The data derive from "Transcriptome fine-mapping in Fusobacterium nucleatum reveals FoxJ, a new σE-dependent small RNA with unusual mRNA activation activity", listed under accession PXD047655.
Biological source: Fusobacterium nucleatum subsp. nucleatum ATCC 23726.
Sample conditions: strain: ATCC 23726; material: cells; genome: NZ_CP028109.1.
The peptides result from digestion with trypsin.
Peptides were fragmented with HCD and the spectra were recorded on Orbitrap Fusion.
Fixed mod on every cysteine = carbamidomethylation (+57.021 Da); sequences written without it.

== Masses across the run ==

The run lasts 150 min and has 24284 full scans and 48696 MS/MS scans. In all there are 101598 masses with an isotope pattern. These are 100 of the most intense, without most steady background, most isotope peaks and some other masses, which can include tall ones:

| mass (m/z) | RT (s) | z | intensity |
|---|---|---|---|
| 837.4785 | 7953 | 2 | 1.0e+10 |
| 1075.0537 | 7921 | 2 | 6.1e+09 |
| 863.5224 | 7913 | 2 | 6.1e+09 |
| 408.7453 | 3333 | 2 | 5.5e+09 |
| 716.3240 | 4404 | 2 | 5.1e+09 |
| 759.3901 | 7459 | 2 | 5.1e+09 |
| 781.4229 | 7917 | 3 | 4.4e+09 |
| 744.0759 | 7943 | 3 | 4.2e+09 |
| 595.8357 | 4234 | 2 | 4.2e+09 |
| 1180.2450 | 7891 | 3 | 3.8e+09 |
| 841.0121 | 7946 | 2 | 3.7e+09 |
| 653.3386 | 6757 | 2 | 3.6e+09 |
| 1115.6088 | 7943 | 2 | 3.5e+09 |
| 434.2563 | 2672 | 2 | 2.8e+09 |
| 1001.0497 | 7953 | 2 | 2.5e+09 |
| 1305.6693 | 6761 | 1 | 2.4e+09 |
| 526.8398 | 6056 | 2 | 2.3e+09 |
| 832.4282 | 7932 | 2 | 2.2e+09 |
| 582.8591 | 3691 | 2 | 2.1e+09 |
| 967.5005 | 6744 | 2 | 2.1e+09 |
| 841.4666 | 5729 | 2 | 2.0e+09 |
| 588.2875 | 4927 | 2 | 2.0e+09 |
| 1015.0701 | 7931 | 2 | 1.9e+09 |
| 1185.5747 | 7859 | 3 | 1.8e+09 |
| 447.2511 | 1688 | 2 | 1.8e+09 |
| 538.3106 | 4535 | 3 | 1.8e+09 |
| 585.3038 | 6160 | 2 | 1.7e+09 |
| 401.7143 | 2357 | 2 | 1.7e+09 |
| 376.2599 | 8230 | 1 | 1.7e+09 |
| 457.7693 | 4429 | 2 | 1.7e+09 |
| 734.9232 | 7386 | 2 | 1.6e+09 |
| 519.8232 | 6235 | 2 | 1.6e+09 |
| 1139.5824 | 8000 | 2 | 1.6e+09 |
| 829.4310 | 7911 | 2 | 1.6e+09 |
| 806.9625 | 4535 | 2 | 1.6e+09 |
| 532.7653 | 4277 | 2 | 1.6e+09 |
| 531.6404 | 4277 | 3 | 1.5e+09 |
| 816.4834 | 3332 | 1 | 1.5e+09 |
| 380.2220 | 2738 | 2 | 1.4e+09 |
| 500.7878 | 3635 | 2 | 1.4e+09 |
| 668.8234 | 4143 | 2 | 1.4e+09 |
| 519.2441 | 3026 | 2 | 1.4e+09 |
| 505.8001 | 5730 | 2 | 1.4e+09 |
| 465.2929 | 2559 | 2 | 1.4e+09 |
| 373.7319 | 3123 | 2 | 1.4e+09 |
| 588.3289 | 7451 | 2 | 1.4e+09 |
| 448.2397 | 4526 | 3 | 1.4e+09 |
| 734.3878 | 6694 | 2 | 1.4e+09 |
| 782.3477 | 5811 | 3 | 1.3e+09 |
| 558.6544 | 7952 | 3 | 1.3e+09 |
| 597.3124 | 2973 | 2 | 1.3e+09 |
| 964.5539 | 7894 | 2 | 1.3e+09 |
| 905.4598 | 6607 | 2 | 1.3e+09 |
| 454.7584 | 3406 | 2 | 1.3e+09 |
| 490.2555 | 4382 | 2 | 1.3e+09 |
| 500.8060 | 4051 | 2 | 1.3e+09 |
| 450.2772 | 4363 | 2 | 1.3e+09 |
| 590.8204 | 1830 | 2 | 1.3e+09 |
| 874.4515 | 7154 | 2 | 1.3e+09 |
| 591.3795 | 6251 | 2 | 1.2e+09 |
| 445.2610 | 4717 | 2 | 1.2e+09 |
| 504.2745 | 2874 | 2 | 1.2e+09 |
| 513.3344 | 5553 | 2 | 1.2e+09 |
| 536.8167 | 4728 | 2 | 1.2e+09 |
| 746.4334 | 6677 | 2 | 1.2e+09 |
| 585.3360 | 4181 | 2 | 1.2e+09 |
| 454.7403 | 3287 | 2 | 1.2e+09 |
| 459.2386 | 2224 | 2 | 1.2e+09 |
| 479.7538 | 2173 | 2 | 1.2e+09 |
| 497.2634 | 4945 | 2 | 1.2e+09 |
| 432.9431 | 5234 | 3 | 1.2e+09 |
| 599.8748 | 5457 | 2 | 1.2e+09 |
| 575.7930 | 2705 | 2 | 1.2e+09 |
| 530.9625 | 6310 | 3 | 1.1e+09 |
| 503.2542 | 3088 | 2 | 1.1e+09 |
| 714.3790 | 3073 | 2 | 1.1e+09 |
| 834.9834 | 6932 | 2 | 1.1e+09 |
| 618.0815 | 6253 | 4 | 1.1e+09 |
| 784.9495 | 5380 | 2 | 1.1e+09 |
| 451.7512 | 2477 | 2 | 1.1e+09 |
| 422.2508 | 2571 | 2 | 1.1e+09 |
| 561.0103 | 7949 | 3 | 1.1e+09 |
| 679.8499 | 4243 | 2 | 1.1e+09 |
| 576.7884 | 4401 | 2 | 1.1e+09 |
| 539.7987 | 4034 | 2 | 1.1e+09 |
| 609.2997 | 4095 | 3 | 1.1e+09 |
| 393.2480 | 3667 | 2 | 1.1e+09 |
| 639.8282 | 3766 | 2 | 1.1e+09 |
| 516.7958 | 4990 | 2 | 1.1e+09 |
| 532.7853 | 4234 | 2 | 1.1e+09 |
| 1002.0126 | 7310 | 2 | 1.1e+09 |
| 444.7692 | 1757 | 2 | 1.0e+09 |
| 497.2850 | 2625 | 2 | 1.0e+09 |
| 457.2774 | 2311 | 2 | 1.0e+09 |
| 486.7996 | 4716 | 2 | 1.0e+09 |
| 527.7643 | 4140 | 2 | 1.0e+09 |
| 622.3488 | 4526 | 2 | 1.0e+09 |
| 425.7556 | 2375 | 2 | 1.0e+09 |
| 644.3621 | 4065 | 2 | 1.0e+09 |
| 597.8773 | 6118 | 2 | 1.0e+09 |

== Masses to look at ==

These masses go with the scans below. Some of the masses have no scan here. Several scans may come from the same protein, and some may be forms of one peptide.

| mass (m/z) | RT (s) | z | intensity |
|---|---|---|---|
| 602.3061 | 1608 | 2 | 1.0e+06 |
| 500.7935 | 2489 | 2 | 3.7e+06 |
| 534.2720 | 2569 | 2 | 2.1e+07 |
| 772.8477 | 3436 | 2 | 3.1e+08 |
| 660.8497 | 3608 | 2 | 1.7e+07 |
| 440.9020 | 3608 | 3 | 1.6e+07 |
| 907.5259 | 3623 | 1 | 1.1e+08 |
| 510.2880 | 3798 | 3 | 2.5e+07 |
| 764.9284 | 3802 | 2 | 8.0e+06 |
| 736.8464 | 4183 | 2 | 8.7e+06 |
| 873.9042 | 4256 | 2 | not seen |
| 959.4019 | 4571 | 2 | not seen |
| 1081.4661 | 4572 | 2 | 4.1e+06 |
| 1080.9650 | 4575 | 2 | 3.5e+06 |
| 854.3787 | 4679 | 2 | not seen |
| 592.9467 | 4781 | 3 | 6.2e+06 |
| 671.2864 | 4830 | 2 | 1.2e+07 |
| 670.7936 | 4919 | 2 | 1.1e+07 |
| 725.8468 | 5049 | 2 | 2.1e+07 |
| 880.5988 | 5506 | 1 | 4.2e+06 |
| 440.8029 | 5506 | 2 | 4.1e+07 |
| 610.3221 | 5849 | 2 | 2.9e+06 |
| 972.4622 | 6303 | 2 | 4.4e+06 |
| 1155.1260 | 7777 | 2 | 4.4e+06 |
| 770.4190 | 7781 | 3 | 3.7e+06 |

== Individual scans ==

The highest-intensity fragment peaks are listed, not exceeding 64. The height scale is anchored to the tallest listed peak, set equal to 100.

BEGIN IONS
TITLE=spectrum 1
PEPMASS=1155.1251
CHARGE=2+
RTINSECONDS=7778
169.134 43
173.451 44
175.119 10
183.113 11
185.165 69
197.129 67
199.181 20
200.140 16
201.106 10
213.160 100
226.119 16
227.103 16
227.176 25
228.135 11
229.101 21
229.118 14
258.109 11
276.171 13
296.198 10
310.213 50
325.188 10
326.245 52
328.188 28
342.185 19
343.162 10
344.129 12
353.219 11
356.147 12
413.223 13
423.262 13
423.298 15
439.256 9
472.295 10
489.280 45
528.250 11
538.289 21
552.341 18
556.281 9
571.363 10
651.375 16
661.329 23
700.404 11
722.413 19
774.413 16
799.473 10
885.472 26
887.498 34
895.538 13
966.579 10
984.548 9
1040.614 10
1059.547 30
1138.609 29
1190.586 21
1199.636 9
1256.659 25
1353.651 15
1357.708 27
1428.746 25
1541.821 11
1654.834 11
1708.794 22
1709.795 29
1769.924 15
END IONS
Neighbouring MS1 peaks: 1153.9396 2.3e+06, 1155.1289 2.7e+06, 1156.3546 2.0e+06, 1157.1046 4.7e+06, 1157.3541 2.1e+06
Ranking: {"VILVDPMLATGGSAVYAIDYLK": "99%"}
Matched peaks: 213.160 -> b2, 185.165 -> a2, 326.245 -> b3, 328.188 -> LVD internal, 1357.708 -> y13, 885.472 -> y7, 1256.659 -> y12, 1428.746 -> y14, 538.289 -> y4, 342.185 -> PML internal, 722.413 -> y6, 651.375 -> y5, 1769.924 -> y17, 423.262 -> y3, 413.223 -> PMLA internal, 344.129 -> DPM internal, 1541.821 -> y15, 984.548 -> y8, 1199.636 -> y11
Probably co-isolated: AKPVILEPVFKVEVTTPEEYMGDIIGDLNSR, 3+, precursor 1153.95. Ions: 175.119 -> y1, 200.140 -> b2, 489.280 -> y4, 661.329 -> y6, 774.413 -> y7, 887.498 -> y8, 1059.547 -> y10, 1190.586 -> y11, 1353.651 -> y12, 1708.794 -> y15

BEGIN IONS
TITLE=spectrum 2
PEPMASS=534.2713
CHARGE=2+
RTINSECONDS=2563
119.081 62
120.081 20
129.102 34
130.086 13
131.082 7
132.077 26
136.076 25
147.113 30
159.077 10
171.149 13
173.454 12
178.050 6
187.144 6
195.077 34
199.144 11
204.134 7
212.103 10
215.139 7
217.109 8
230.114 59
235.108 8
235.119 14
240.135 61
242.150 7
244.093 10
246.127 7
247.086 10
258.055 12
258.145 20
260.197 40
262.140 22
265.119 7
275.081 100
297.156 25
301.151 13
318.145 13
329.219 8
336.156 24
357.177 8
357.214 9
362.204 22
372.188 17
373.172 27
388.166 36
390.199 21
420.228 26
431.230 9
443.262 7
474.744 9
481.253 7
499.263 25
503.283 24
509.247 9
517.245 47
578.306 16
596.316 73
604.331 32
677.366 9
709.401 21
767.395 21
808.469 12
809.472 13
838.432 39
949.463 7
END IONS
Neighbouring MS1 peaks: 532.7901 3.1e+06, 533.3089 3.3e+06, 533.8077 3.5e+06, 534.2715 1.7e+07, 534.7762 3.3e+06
Ranking: {"TQAYTLQDK": "99%"}
Matched peaks: 230.114 -> b2, 838.432 -> y7, 129.102 -> y1-18, 604.331 -> y5, 147.113 -> y1, 373.172 -> y3-17, 136.076 -> immonium Y, 503.283 -> y4, 336.156 -> AYT internal, 262.140 -> y2, 767.395 -> y6, 390.199 -> y3, 372.188 -> y3-18, 301.151 -> b3, 318.145 -> AYT-18 internal, 130.086 -> y1-17, 212.103 -> b2-18, 474.744 -> y8-18(2+), 357.177 -> LQD internal, 949.463 -> y8-17

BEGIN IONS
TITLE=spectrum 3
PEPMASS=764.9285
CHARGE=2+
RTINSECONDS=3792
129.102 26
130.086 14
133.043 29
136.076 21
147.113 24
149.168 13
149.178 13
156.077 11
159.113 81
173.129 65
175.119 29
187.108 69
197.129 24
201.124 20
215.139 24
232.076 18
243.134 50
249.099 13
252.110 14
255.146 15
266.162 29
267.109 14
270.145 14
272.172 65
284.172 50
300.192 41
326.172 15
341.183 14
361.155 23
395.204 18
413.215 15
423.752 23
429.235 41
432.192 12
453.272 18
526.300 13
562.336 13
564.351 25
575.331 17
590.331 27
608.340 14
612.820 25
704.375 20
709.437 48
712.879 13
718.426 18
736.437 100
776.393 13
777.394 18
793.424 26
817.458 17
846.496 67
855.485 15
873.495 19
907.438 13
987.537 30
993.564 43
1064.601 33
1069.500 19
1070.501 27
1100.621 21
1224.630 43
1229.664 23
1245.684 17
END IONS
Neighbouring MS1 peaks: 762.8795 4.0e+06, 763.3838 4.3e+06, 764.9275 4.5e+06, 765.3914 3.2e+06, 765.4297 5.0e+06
Ranking: {"SVIEINHPLIEHK": "99%"}
Matched peaks: 736.437 -> y6, 159.113 -> a2, 187.108 -> b2, 284.172 -> y2, 300.192 -> b3, 429.235 -> b4, 987.537 -> y8, 266.162 -> y2-18, 590.331 -> PLIEH internal, 793.424 -> b7, 129.102 -> y1-18, 147.113 -> y1, 1229.664 -> y10, 1100.621 -> y9, 873.495 -> y7, 718.426 -> y6-18, 453.272 -> PLIE internal, 395.204 -> y3-18, 1245.684 -> b11, 413.215 -> y3, 855.485 -> y7-18, 130.086 -> y1-17, 776.393 -> b7-17, 526.300 -> y4

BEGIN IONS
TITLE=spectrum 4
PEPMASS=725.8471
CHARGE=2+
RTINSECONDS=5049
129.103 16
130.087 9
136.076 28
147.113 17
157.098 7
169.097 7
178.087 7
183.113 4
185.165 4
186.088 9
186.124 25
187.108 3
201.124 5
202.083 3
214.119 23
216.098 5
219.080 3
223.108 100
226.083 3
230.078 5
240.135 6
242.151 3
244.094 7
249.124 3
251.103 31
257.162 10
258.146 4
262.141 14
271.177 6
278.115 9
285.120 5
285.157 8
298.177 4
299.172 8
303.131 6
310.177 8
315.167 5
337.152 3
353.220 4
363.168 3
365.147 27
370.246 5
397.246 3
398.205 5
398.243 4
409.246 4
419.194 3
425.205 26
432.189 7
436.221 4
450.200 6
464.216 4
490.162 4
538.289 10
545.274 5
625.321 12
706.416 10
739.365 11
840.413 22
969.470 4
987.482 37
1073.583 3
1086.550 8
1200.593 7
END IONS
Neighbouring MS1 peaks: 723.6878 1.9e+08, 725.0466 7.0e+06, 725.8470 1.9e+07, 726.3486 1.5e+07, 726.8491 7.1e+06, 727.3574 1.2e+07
Ranking: {"SYNVFTNSLYDK": "99%"}
Matched peaks: 223.108 -> a2, 987.482 -> y8, 251.103 -> b2, 136.076 -> immonium Y, 365.147 -> b3, 425.205 -> y3, 840.413 -> y7, 147.113 -> y1, 129.103 -> y1-18, 262.141 -> y2, 625.321 -> y5, 739.365 -> y6, 538.289 -> y4, 278.115 -> YN internal, 130.087 -> y1-17, 1086.550 -> y9, 1200.593 -> y10, 450.200 -> FTNS internal, 303.131 -> TNS internal, 285.120 -> TNS-18 internal, 216.098 -> TN internal, 315.167 -> NSL internal, 201.124 -> SL internal, 183.113 -> SL-18 internal, 436.221 -> a4, 969.470 -> y8-18, 464.216 -> b4, 249.124 -> FT internal, 337.152 -> a3, 202.083 -> NS internal, 363.168 -> FTN internal
Probably co-isolated: VGGALVDMNEIQTHPTVVYK, 3+, precursor 724.38. Ions: 157.098 -> b2, 214.119 -> b3, 285.157 -> b4, 310.177 -> y2, 398.243 -> b5, 409.246 -> y3, 706.416 -> y6

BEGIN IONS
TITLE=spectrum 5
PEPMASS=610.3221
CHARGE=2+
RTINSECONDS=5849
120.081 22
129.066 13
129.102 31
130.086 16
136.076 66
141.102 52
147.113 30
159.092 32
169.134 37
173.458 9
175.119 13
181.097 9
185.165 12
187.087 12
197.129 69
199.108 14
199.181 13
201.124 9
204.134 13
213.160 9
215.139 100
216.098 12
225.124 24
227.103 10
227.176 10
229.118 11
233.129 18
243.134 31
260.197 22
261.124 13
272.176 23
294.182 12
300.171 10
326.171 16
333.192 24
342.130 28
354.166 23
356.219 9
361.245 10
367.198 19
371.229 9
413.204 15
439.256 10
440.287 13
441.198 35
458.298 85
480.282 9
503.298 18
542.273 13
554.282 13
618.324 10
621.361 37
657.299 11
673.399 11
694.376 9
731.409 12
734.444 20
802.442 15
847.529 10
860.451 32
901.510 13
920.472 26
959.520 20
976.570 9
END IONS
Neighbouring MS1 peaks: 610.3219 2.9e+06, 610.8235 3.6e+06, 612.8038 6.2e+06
Ranking: {"YPVEIDGLWK": "99%"}
Matched peaks: 136.076 -> immonium Y, 860.451 -> y7, 159.092 -> immonium W, 129.102 -> y1-18, 147.113 -> y1, 333.192 -> y2, 959.520 -> y8, 503.298 -> y4, 233.129 -> a2, 326.171 -> PVE internal, 130.086 -> y1-17, 261.124 -> b2, 554.282 -> PVEID internal, 731.409 -> y6, 618.324 -> y5, 439.256 -> PVEI internal
Probably co-isolated: EIELLYPTLK, 2+, precursor 609.85. Ions: 243.134 -> b2, 260.197 -> y2, 361.245 -> y3, 458.298 -> y4, 621.361 -> y5, 734.444 -> y6, 847.529 -> y7, 976.570 -> y8

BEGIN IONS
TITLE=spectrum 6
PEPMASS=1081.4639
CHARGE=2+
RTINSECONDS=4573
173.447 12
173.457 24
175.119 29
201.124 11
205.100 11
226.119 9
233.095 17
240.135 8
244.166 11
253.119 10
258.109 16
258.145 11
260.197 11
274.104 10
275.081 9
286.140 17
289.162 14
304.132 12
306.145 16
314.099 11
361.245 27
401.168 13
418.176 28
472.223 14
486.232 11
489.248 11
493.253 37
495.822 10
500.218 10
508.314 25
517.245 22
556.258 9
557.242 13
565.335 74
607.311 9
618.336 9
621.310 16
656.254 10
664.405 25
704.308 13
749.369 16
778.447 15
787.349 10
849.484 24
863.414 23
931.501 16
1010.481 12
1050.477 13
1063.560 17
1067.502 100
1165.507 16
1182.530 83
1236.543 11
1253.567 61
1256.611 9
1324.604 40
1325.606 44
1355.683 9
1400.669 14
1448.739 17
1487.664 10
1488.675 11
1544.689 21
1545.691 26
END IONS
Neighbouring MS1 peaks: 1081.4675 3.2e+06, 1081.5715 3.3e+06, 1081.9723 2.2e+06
Ranking: {"DGLDSEGYAANGFNQEGFNR with an M+1 precursor": "98%"}
Matched peaks: 1182.530 -> y10, 1253.567 -> y11, 1325.606 -> y12 M+1, 1324.604 -> y12, 493.253 -> y4, 175.119 -> y1, 1545.691 -> y14 M+1, 1544.689 -> y14, 286.140 -> b3, 1165.507 -> y10-17, 306.145 -> YAA internal, 289.162 -> y2, 1050.477 -> y9-18, 401.168 -> b4, 1488.675 -> y13 M+1, 1236.543 -> y11-17, 258.145 -> a3, 1487.664 -> y13, 656.254 -> b7-18, 274.104 -> SEG internal

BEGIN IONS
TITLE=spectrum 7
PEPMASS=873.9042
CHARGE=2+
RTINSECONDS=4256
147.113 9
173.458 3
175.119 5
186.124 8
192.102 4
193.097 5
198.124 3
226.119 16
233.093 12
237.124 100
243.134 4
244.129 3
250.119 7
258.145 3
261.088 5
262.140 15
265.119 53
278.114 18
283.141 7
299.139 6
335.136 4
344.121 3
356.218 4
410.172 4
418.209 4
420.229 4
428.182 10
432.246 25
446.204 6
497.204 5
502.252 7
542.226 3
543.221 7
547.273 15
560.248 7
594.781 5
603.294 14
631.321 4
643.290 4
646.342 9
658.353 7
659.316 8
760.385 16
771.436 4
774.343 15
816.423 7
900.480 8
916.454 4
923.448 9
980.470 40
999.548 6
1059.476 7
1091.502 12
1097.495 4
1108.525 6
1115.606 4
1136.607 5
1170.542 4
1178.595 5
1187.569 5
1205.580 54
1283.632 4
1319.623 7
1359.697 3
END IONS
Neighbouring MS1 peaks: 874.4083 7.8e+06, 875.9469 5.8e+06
Ranking: {"TYYNPQGYNVDGLDK": "99%"}
Matched peaks: 237.124 -> a2, 1205.580 -> y11, 265.119 -> b2, 980.470 -> y9, 432.246 -> y4, 278.114 -> YN internal, 760.385 -> y7, 226.119 -> PQ internal, 547.273 -> y5, 262.140 -> y2, 603.294 -> y11(2+), 1091.502 -> y10-17, 428.182 -> b3, 646.342 -> y6, 923.448 -> y8, 147.113 -> y1, 659.316 -> PQGYNV internal, 283.141 -> PQG internal, 1319.623 -> y12, 560.248 -> PQGYN internal, 250.119 -> YN-28 internal, 1108.525 -> y10, 446.204 -> PQGY internal, 1187.569 -> y11-18, 594.781 -> y11-17(2+), 410.172 -> b3-18, 335.136 -> GYN internal, 198.124 -> PQ-28 internal, 542.226 -> b4, 244.129 -> y2-18

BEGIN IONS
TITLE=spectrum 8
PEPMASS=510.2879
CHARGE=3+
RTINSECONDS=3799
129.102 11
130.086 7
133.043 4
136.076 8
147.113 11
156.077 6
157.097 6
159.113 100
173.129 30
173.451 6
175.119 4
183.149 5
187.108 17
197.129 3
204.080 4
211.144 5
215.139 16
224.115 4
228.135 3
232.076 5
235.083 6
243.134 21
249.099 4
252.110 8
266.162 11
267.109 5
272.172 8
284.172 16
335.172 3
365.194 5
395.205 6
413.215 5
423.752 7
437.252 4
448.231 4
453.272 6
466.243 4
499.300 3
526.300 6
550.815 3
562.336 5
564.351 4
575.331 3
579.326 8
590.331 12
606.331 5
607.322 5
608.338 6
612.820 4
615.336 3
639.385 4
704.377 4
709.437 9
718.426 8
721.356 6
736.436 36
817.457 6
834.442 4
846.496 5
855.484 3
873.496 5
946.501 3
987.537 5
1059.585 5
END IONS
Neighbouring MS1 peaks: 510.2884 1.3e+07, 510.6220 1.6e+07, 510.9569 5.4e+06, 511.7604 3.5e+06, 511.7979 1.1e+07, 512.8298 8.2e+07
Same neutral mass as scan 3, at another charge and at about the same time. Shared peaks include scan 3's b2, y1, y2, y3, y4, y6, y7 and y8.
Ranking: {"SVIEINHPLIEHK": "99%"}
Matched peaks: 159.113 -> a2, 736.436 -> y6, 243.134 -> IE internal, 187.108 -> b2, 284.172 -> y2, 215.139 -> IE-28 internal, 590.331 -> PLIEH internal, 129.102 -> y1-18, 147.113 -> y1, 266.162 -> y2-18, 252.110 -> NH internal, 718.426 -> y6-18, 130.086 -> y1-17, 453.272 -> PLIE internal, 395.205 -> y3-18, 526.300 -> y4, 365.194 -> INH internal, 413.215 -> y3, 183.149 -> PL-28 internal, 873.496 -> y7, 211.144 -> PL internal, 987.537 -> y8, 606.331 -> y10-18(2+), 267.109 -> EH internal, 639.385 -> y5, 437.252 -> y7(2+), 249.099 -> EH-18 internal, 224.115 -> NH-28 internal, 615.336 -> y10(2+), 550.815 -> y9(2+), 855.484 -> y7-18, 228.135 -> IN internal

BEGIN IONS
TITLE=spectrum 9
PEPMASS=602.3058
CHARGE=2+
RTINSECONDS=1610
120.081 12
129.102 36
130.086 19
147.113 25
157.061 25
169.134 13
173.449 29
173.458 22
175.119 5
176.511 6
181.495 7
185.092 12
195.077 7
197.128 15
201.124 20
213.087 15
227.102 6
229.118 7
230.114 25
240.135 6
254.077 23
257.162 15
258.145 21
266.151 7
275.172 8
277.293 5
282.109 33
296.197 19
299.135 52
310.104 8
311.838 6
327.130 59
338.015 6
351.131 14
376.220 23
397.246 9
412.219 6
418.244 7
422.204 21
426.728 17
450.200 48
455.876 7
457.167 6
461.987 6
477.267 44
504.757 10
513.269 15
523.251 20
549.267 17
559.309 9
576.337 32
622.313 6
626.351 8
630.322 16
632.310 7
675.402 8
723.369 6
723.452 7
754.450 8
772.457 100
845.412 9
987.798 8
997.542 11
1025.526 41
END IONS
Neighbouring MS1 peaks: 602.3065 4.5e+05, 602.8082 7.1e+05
Ranking: no reliable match

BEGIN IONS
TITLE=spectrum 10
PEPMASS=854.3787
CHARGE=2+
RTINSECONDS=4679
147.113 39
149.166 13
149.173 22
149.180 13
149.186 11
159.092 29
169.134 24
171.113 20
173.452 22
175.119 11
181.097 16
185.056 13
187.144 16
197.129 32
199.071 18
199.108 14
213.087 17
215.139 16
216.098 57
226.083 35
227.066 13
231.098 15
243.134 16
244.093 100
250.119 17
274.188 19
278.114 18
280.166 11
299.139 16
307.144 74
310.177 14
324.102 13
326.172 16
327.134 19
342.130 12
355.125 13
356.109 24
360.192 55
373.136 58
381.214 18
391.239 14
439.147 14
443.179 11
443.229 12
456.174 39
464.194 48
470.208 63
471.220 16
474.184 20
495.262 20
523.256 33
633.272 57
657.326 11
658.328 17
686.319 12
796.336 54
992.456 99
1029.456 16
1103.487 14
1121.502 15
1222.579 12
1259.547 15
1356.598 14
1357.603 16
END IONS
Ranking: {"NEETLEPVYYYCK": "90%"}
Matched peaks: 244.093 -> b2, 992.456 -> y7, 307.144 -> y2, 470.208 -> y3, 373.136 -> b3, 216.098 -> a2, 633.272 -> y4, 360.192 -> PVY internal, 796.336 -> y5, 456.174 -> b4-18, 147.113 -> y1, 226.083 -> b2-18, 523.256 -> PVYY internal, 197.129 -> PV internal, 356.109 -> b3-17, 169.134 -> PV-28 internal, 474.184 -> b4, 327.134 -> YY internal, 213.087 -> ET-18 internal, 243.134 -> LE internal, 299.139 -> YY-28 internal, 215.139 -> TL internal, 326.172 -> EPV internal, 187.144 -> TL-28 internal, 1121.502 -> y8, 231.098 -> ET internal, 1103.487 -> y8-18, 324.102 -> YC internal, 227.066 -> b2-17, 355.125 -> b3-18, 686.319 -> PVYYY internal

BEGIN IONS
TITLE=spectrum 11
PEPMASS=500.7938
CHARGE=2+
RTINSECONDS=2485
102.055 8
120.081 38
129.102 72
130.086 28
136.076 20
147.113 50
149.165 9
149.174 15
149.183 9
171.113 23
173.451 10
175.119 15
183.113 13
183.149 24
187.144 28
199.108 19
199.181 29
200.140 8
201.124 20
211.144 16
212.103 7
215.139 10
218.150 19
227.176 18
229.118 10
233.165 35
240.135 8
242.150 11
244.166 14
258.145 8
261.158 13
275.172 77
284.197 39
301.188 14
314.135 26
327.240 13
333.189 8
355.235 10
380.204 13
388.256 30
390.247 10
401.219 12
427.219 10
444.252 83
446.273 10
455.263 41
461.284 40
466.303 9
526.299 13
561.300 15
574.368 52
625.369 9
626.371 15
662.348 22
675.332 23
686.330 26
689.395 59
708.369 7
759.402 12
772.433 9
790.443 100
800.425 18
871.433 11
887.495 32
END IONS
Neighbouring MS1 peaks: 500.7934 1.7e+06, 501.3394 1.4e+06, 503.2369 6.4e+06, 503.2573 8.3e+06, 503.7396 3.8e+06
Ranking: {"LPTDIASRK": "99%"}
Matched peaks: 790.443 -> y7, 444.252 -> y8(2+), 129.102 -> y1-18, 689.395 -> y6, 574.368 -> y5, 147.113 -> y1, 461.284 -> y4, 284.197 -> a3, 887.495 -> y8, 130.086 -> y1-17, 314.135 -> PTD internal, 183.149 -> a2, 211.144 -> b2, 390.247 -> y3, 427.219 -> b4, 772.433 -> y7-18

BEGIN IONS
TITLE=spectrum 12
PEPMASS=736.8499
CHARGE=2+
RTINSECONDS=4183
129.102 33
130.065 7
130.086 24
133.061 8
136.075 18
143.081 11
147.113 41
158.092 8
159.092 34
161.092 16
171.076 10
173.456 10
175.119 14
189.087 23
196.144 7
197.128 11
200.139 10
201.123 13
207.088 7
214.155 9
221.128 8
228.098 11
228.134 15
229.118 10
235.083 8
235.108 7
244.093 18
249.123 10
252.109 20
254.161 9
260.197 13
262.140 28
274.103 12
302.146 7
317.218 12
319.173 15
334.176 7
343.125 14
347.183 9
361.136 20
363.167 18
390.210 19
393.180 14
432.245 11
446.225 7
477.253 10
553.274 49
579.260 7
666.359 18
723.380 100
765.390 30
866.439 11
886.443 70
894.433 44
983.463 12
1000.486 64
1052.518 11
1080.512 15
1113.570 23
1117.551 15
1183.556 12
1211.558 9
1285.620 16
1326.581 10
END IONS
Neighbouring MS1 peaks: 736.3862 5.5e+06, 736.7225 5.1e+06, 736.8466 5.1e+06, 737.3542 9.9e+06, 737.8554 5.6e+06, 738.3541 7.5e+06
Ranking: {"RPPGLEDEWMDK": "99%"}
Matched peaks: 894.433 -> b8, 147.113 -> y1, 159.092 -> immonium W, 129.102 -> y1-18, 765.390 -> b7, 262.140 -> y2, 130.086 -> y1-17, 1080.512 -> b9, 393.180 -> y3, 1183.556 -> a10, 866.439 -> a8, 1052.518 -> a9, 1326.581 -> b11, 254.161 -> b2, 1211.558 -> b10, 579.260 -> y4

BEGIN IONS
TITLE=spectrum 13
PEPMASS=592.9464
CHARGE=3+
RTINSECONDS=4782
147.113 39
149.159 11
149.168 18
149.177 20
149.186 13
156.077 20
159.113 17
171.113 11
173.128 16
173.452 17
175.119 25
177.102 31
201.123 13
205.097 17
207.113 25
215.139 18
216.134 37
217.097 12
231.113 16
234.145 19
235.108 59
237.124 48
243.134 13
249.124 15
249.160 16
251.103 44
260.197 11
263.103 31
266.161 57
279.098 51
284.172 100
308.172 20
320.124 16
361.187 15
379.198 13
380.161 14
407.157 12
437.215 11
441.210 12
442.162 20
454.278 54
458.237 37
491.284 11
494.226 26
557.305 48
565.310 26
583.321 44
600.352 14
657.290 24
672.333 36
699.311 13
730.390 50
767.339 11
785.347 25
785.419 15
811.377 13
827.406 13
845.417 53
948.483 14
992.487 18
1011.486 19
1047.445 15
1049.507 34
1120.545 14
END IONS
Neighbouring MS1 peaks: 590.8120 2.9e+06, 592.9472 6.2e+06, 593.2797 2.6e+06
Ranking: {"SKYDYAGFDFEGIHK": "99%"}
Matched peaks: 284.172 -> y2, 266.161 -> y2-18, 454.278 -> y4, 845.417 -> y7, 730.390 -> y6, 583.321 -> y5, 147.113 -> y1, 216.134 -> b2, 1049.507 -> y9, 565.310 -> y5-18, 494.226 -> b4, 785.347 -> b7, 657.290 -> b5, 308.172 -> GIH internal, 442.162 -> YDY internal, 992.487 -> y8, 320.124 -> GFD internal, 1047.445 -> b9, 361.187 -> b3-18, 1120.545 -> y10, 827.406 -> y7-18, 379.198 -> b3, 407.157 -> DYAG internal, 437.215 -> EGIH internal, 767.339 -> b7-18

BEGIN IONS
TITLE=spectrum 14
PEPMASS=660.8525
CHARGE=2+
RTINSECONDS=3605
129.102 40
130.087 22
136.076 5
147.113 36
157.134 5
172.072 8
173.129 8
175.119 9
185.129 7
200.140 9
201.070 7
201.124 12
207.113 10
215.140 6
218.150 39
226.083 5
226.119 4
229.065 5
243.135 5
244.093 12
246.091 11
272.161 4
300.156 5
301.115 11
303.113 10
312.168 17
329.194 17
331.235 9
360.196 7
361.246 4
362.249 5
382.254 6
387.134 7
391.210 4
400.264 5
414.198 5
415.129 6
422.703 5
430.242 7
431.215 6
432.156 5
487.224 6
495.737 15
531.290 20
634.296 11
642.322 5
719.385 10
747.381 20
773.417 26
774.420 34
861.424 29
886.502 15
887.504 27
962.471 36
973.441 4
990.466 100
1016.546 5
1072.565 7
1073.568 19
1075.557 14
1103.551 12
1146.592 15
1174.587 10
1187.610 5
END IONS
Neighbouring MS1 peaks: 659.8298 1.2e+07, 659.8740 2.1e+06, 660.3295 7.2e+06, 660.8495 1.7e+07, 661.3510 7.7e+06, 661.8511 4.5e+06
Ranking: {"SFRENLNEIAK": "99%"}
Matched peaks: 990.466 -> b8, 129.102 -> y1-18, 218.150 -> y2, 962.471 -> a8, 147.113 -> y1, 861.424 -> b7, 130.087 -> y1-17, 747.381 -> b6, 495.737 -> b8(2+), 1146.592 -> a10, 1075.557 -> a9, 1103.551 -> b9, 244.093 -> EN internal, 201.124 -> y2-17, 634.296 -> b5, 1174.587 -> b10, 719.385 -> a6, 207.113 -> a2, 200.140 -> y2-18, 331.235 -> y3, 185.129 -> IA internal, 431.215 -> b7(2+), 487.224 -> b8-17(2+), 215.140 -> EI-28 internal, 157.134 -> IA-28 internal, 243.135 -> EI internal, 422.703 -> b7-17(2+), 226.083 -> EN-18 internal, 973.441 -> b8-17, 391.210 -> b3
Probably co-isolated: MNGELIETTPGR, 2+, precursor 659.33. Ions: 175.119 -> y1, 246.091 -> b2, 303.113 -> b3, 329.194 -> y3, 430.242 -> y4, 432.156 -> b4, 531.290 -> y5, 773.417 -> y7, 886.502 -> y8, 1072.565 -> y10

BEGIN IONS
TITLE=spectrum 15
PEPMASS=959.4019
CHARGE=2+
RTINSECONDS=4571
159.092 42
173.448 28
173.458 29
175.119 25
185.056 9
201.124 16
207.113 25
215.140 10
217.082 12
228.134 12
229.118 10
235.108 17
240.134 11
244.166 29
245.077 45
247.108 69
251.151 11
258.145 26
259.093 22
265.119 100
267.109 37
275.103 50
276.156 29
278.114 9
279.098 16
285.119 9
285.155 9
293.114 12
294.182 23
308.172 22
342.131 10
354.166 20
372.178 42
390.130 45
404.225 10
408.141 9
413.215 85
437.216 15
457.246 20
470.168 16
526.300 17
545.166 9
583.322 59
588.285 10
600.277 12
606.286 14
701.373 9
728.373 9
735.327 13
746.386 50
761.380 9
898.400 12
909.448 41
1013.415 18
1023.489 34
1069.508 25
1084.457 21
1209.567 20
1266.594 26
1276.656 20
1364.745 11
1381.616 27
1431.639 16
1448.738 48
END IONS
Ranking: {"EYDEN[Deamidated]GWNYYGLHEK": "90%"}
Matched peaks: 265.119 -> a2, 413.215 -> y3, 583.322 -> y5, 275.103 -> b2-18, 746.386 -> y6, 390.130 -> b3-18, 245.077 -> DE internal, 159.092 -> immonium W, 909.448 -> y7, 267.109 -> HE internal, 1023.489 -> y8, 276.156 -> y2, 1381.616 -> y11, 1266.594 -> y10, 258.145 -> y2-18, 308.172 -> GLH internal, 1209.567 -> y9, 526.300 -> y4, 279.098 -> YD internal, 437.216 -> GLHE internal, 293.114 -> b2, 217.082 -> DE-28 internal, 251.151 -> LH internal, 408.141 -> b3, 728.373 -> y6-18, 278.114 -> NY internal

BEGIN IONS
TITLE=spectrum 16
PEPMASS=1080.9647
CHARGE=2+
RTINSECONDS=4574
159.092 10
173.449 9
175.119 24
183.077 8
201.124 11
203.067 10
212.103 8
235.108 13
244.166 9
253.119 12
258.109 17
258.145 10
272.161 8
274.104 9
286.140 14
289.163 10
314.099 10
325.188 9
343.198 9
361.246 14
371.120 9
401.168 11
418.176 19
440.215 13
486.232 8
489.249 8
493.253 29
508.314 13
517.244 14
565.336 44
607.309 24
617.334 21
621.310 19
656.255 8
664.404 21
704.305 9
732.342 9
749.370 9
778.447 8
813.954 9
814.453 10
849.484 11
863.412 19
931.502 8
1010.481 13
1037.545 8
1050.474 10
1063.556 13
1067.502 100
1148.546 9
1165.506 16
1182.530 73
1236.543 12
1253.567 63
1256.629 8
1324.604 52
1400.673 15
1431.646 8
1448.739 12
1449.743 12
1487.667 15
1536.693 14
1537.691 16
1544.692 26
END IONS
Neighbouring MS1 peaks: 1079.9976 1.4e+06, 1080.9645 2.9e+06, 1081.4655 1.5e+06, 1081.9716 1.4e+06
Ranking: {"DGLDSEGYAANGFNQEGFNR": "98%"}
Matched peaks: 1182.530 -> y10, 1253.567 -> y11, 1324.604 -> y12, 493.253 -> y4, 1544.692 -> y14, 175.119 -> y1, 1165.506 -> y10-17, 1487.667 -> y13, 286.140 -> b3, 1236.543 -> y11-17, 401.168 -> b4, 258.145 -> a3, 289.163 -> y2, 1050.474 -> y9-18, 274.104 -> SEG internal, 732.342 -> y6-18, 656.255 -> b7-18

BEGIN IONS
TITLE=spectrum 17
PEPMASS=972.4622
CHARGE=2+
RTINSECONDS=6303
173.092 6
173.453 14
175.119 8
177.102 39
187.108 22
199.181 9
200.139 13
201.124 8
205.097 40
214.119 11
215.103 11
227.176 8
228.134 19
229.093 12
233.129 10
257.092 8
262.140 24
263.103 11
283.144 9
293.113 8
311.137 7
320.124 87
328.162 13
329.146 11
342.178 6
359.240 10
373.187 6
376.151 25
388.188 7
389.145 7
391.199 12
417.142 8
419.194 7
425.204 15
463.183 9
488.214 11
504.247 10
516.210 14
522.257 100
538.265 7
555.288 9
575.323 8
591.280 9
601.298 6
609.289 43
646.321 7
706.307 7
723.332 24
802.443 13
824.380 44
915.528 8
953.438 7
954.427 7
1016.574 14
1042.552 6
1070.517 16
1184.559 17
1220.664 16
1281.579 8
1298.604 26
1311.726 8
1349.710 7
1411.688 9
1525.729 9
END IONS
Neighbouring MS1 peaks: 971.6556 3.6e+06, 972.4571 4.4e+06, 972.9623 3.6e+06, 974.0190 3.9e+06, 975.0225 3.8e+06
Ranking: {"GFDVNLNNVFTNSPYDK": "99%"}
Matched peaks: 522.257 -> y4, 320.124 -> b3, 824.380 -> y7, 609.289 -> y5, 205.097 -> b2, 177.102 -> a2, 1298.604 -> y11, 376.151 -> PYD internal, 262.140 -> y2, 723.332 -> y6, 187.108 -> DV-28 internal, 228.134 -> NL internal, 1184.559 -> y10, 1070.517 -> y9, 425.204 -> y3, 516.210 -> b5-17, 328.162 -> NNV internal, 200.139 -> NL-28 internal, 391.199 -> a4, 229.093 -> NN internal, 214.119 -> VN internal, 329.146 -> DVN internal, 263.103 -> FD internal, 215.103 -> DV internal, 504.247 -> y4-18, 463.183 -> SPYD internal, 1525.729 -> y13, 591.280 -> y5-18, 1411.688 -> y12, 1281.579 -> y11-17, 706.307 -> y6-17, 646.321 -> b6, 419.194 -> b4, 954.427 -> y8-17, 953.438 -> y8-18, 342.178 -> NLN internal

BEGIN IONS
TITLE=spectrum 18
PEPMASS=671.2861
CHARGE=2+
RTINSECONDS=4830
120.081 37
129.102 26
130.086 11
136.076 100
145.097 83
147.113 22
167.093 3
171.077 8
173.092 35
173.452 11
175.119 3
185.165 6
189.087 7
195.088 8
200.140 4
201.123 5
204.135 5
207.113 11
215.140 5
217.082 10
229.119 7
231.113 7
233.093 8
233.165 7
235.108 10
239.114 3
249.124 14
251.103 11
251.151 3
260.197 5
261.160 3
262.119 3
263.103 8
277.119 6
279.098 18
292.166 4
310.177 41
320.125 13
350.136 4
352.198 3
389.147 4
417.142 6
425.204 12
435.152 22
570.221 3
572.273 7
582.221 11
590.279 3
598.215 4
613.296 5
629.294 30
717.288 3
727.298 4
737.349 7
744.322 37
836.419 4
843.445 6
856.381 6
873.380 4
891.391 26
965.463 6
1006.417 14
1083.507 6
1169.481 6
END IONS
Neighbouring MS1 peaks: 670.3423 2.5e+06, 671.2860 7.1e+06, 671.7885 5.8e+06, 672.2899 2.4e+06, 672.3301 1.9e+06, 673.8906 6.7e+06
Ranking: {"TAYDFN[Deamidated]GFDYK": "99%"}
Matched peaks: 136.076 -> immonium Y, 145.097 -> a2, 310.177 -> y2, 120.081 -> immonium F, 744.322 -> y6, 173.092 -> b2, 629.294 -> y5, 891.391 -> y7, 129.102 -> y1-18, 435.152 -> DFN[Deamidated]G internal, 147.113 -> y1, 279.098 -> YD internal, 1006.417 -> y8, 320.125 -> FN[Deamidated]G internal, 425.204 -> y3, 130.086 -> y1-17, 207.113 -> AY-28 internal, 251.103 -> YD-28 internal, 235.108 -> AY internal, 263.103 -> DF internal, 572.273 -> y4, 1169.481 -> y9, 350.136 -> AYD internal, 292.166 -> y2-18, 873.380 -> y7-18, 727.298 -> y6-17

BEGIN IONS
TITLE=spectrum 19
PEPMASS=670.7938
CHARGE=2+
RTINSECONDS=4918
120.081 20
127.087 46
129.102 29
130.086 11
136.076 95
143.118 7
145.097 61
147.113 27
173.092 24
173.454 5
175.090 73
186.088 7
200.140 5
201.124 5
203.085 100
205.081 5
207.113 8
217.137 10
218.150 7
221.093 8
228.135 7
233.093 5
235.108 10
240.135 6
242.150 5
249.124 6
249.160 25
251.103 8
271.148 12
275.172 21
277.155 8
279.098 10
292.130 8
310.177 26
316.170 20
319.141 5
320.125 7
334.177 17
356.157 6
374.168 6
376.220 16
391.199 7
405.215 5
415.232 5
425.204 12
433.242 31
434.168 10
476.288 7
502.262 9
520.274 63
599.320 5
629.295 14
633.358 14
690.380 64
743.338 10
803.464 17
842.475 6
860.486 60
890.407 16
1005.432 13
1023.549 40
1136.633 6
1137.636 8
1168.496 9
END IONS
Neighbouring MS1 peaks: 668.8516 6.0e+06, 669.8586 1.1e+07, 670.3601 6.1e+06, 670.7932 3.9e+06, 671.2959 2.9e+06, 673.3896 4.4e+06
Relative to scan 18, this peptide measures about 0.98 Da lighter. Recurring here: scan 18's b2, y1, y2, y3 and y5. Moved by the same mass: scan 18's y6 to 743.338, y7 to 890.407, y8 to 1005.432, y9 to 1168.496.
Ranking: {"TAYDFNGFDYK": "99%"}
Matched peaks: 136.076 -> immonium Y, 145.097 -> a2, 129.102 -> y1-18, 147.113 -> y1, 310.177 -> y2, 173.092 -> b2, 120.081 -> immonium F, 890.407 -> y7, 629.295 -> y5, 1005.432 -> y8, 425.204 -> y3, 130.086 -> y1-17, 434.168 -> DFNG internal, 743.338 -> y6, 1168.496 -> y9, 320.125 -> GFD internal, 319.141 -> FNG internal
Probably co-isolated: AMIYGLGISGTGAK, 2+, precursor 669.86. Ions: 203.085 -> b2, 218.150 -> y2, 275.172 -> y3, 316.170 -> b3, 376.220 -> y4, 433.242 -> y5, 520.274 -> y6, 633.358 -> y7, 690.380 -> y8, 803.464 -> y9, 860.486 -> y10, 1023.549 -> y11, 1136.633 -> y12

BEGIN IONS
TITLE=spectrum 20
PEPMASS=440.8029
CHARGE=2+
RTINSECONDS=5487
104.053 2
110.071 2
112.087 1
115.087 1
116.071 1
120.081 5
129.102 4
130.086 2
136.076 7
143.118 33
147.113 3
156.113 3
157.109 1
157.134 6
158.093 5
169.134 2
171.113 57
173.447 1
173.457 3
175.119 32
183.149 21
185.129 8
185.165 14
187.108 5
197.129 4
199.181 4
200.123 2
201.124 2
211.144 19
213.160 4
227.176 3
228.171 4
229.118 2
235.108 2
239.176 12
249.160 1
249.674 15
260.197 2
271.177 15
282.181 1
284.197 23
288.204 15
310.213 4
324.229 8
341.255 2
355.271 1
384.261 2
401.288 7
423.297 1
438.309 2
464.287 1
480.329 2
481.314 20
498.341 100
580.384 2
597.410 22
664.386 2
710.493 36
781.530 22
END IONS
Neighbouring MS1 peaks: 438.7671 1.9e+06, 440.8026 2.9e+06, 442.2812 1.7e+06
Ranking: {"VALVPILR": "99%"}
Matched peaks: 498.341 -> y4, 171.113 -> b2, 710.493 -> y6, 143.118 -> a2, 175.119 -> y1, 284.197 -> b3, 781.530 -> y7, 597.410 -> y5, 183.149 -> PI-28 internal, 481.314 -> y4-17, 211.144 -> PI internal, 249.674 -> y4(2+), 271.177 -> y2-17, 288.204 -> y2, 185.165 -> LV-28 internal, 324.229 -> PIL internal, 185.129 -> AL internal, 401.288 -> y3, 157.134 -> AL-28 internal, 158.093 -> y1-17, 197.129 -> VP internal, 213.160 -> LV internal, 199.181 -> IL-28 internal, 310.213 -> LVP internal, 227.176 -> IL internal, 169.134 -> VP-28 internal, 384.261 -> y3-17, 580.384 -> y5-17, 480.329 -> y4-18, 112.087 -> immonium R-17, 157.109 -> y1-18, 423.297 -> LVPI internal

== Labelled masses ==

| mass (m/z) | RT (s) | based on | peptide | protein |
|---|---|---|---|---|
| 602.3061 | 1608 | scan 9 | not assigned | - |
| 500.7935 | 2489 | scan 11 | LPTDIASRK | upp |
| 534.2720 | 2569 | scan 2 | TQAYTLQDK | upp |
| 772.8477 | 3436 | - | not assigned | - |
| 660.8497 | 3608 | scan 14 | SFRENLNEIAK | upp |
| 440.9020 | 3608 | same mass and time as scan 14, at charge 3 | SFRENLNEIAK | upp |
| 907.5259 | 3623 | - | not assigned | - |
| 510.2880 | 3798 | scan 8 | SVIEINHPLIEHK | upp |
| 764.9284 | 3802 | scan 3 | SVIEINHPLIEHK | upp |
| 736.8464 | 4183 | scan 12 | RPPGLEDEWMDK | Uncharacterized protein (D5RBW6) |
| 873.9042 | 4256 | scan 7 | TYYNPQGYNVDGLDK | Uncharacterized protein (D5RBW6) |
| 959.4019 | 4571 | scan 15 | EYDEN[Deamidated]GWNYYGLHEK | Uncharacterized protein (D5RBW6) |
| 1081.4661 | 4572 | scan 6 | DGLDSEGYAANGFNQEGFNR with an M+1 precursor | Uncharacterized protein (D5RBW6) (or a close relative) |
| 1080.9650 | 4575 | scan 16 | DGLDSEGYAANGFNQEGFNR | Uncharacterized protein (D5RBW6) (or a close relative) |
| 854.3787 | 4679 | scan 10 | NEETLEPVYYYCK | upp |
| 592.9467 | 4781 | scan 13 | SKYDYAGFDFEGIHK | Uncharacterized protein (D5RBW6) |
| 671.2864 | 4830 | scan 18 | TAYDFN[Deamidated]GFDYK | Uncharacterized protein (D5RBW6) |
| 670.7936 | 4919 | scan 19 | TAYDFNGFDYK | Uncharacterized protein (D5RBW6) |
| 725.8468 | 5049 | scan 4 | SYNVFTNSLYDK | Uncharacterized protein (D5RBW6) |
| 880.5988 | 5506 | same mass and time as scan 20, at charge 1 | VALVPILR | upp |
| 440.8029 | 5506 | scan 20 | VALVPILR | upp |
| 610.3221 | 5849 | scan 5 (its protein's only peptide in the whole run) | YPVEIDGLWK | MORN repeat protein (D5RAH8) (rests on one peptide) |
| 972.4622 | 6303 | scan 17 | GFDVNLNNVFTNSPYDK | Uncharacterized protein (D5RBW6) |
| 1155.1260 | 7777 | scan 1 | VILVDPMLATGGSAVYAIDYLK | upp |
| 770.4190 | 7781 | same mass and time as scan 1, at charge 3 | VILVDPMLATGGSAVYAIDYLK | upp |

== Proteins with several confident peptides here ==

- Scans 1, 2, 3, 8, 10, 11, 14 and 20: 7 peptides of Uracil phosphoribosyltransferase (upp, Q8RG35). These scans cover residues 2-14, 27-37, 61-77 and 103-146 of its 207 residues.
- Scans 4, 6, 7, 12, 13, 15, 16, 17, 18 and 19: 8 peptides of Uncharacterized protein (HMPREF0397_0701, D5RBW6). These scans cover residues 526-545, 554-564, 583-594, 654-668, 678-694, 709-723, 726-740 and 748-759 of its 772 residues. 1 of the peptides could also come from a close relative.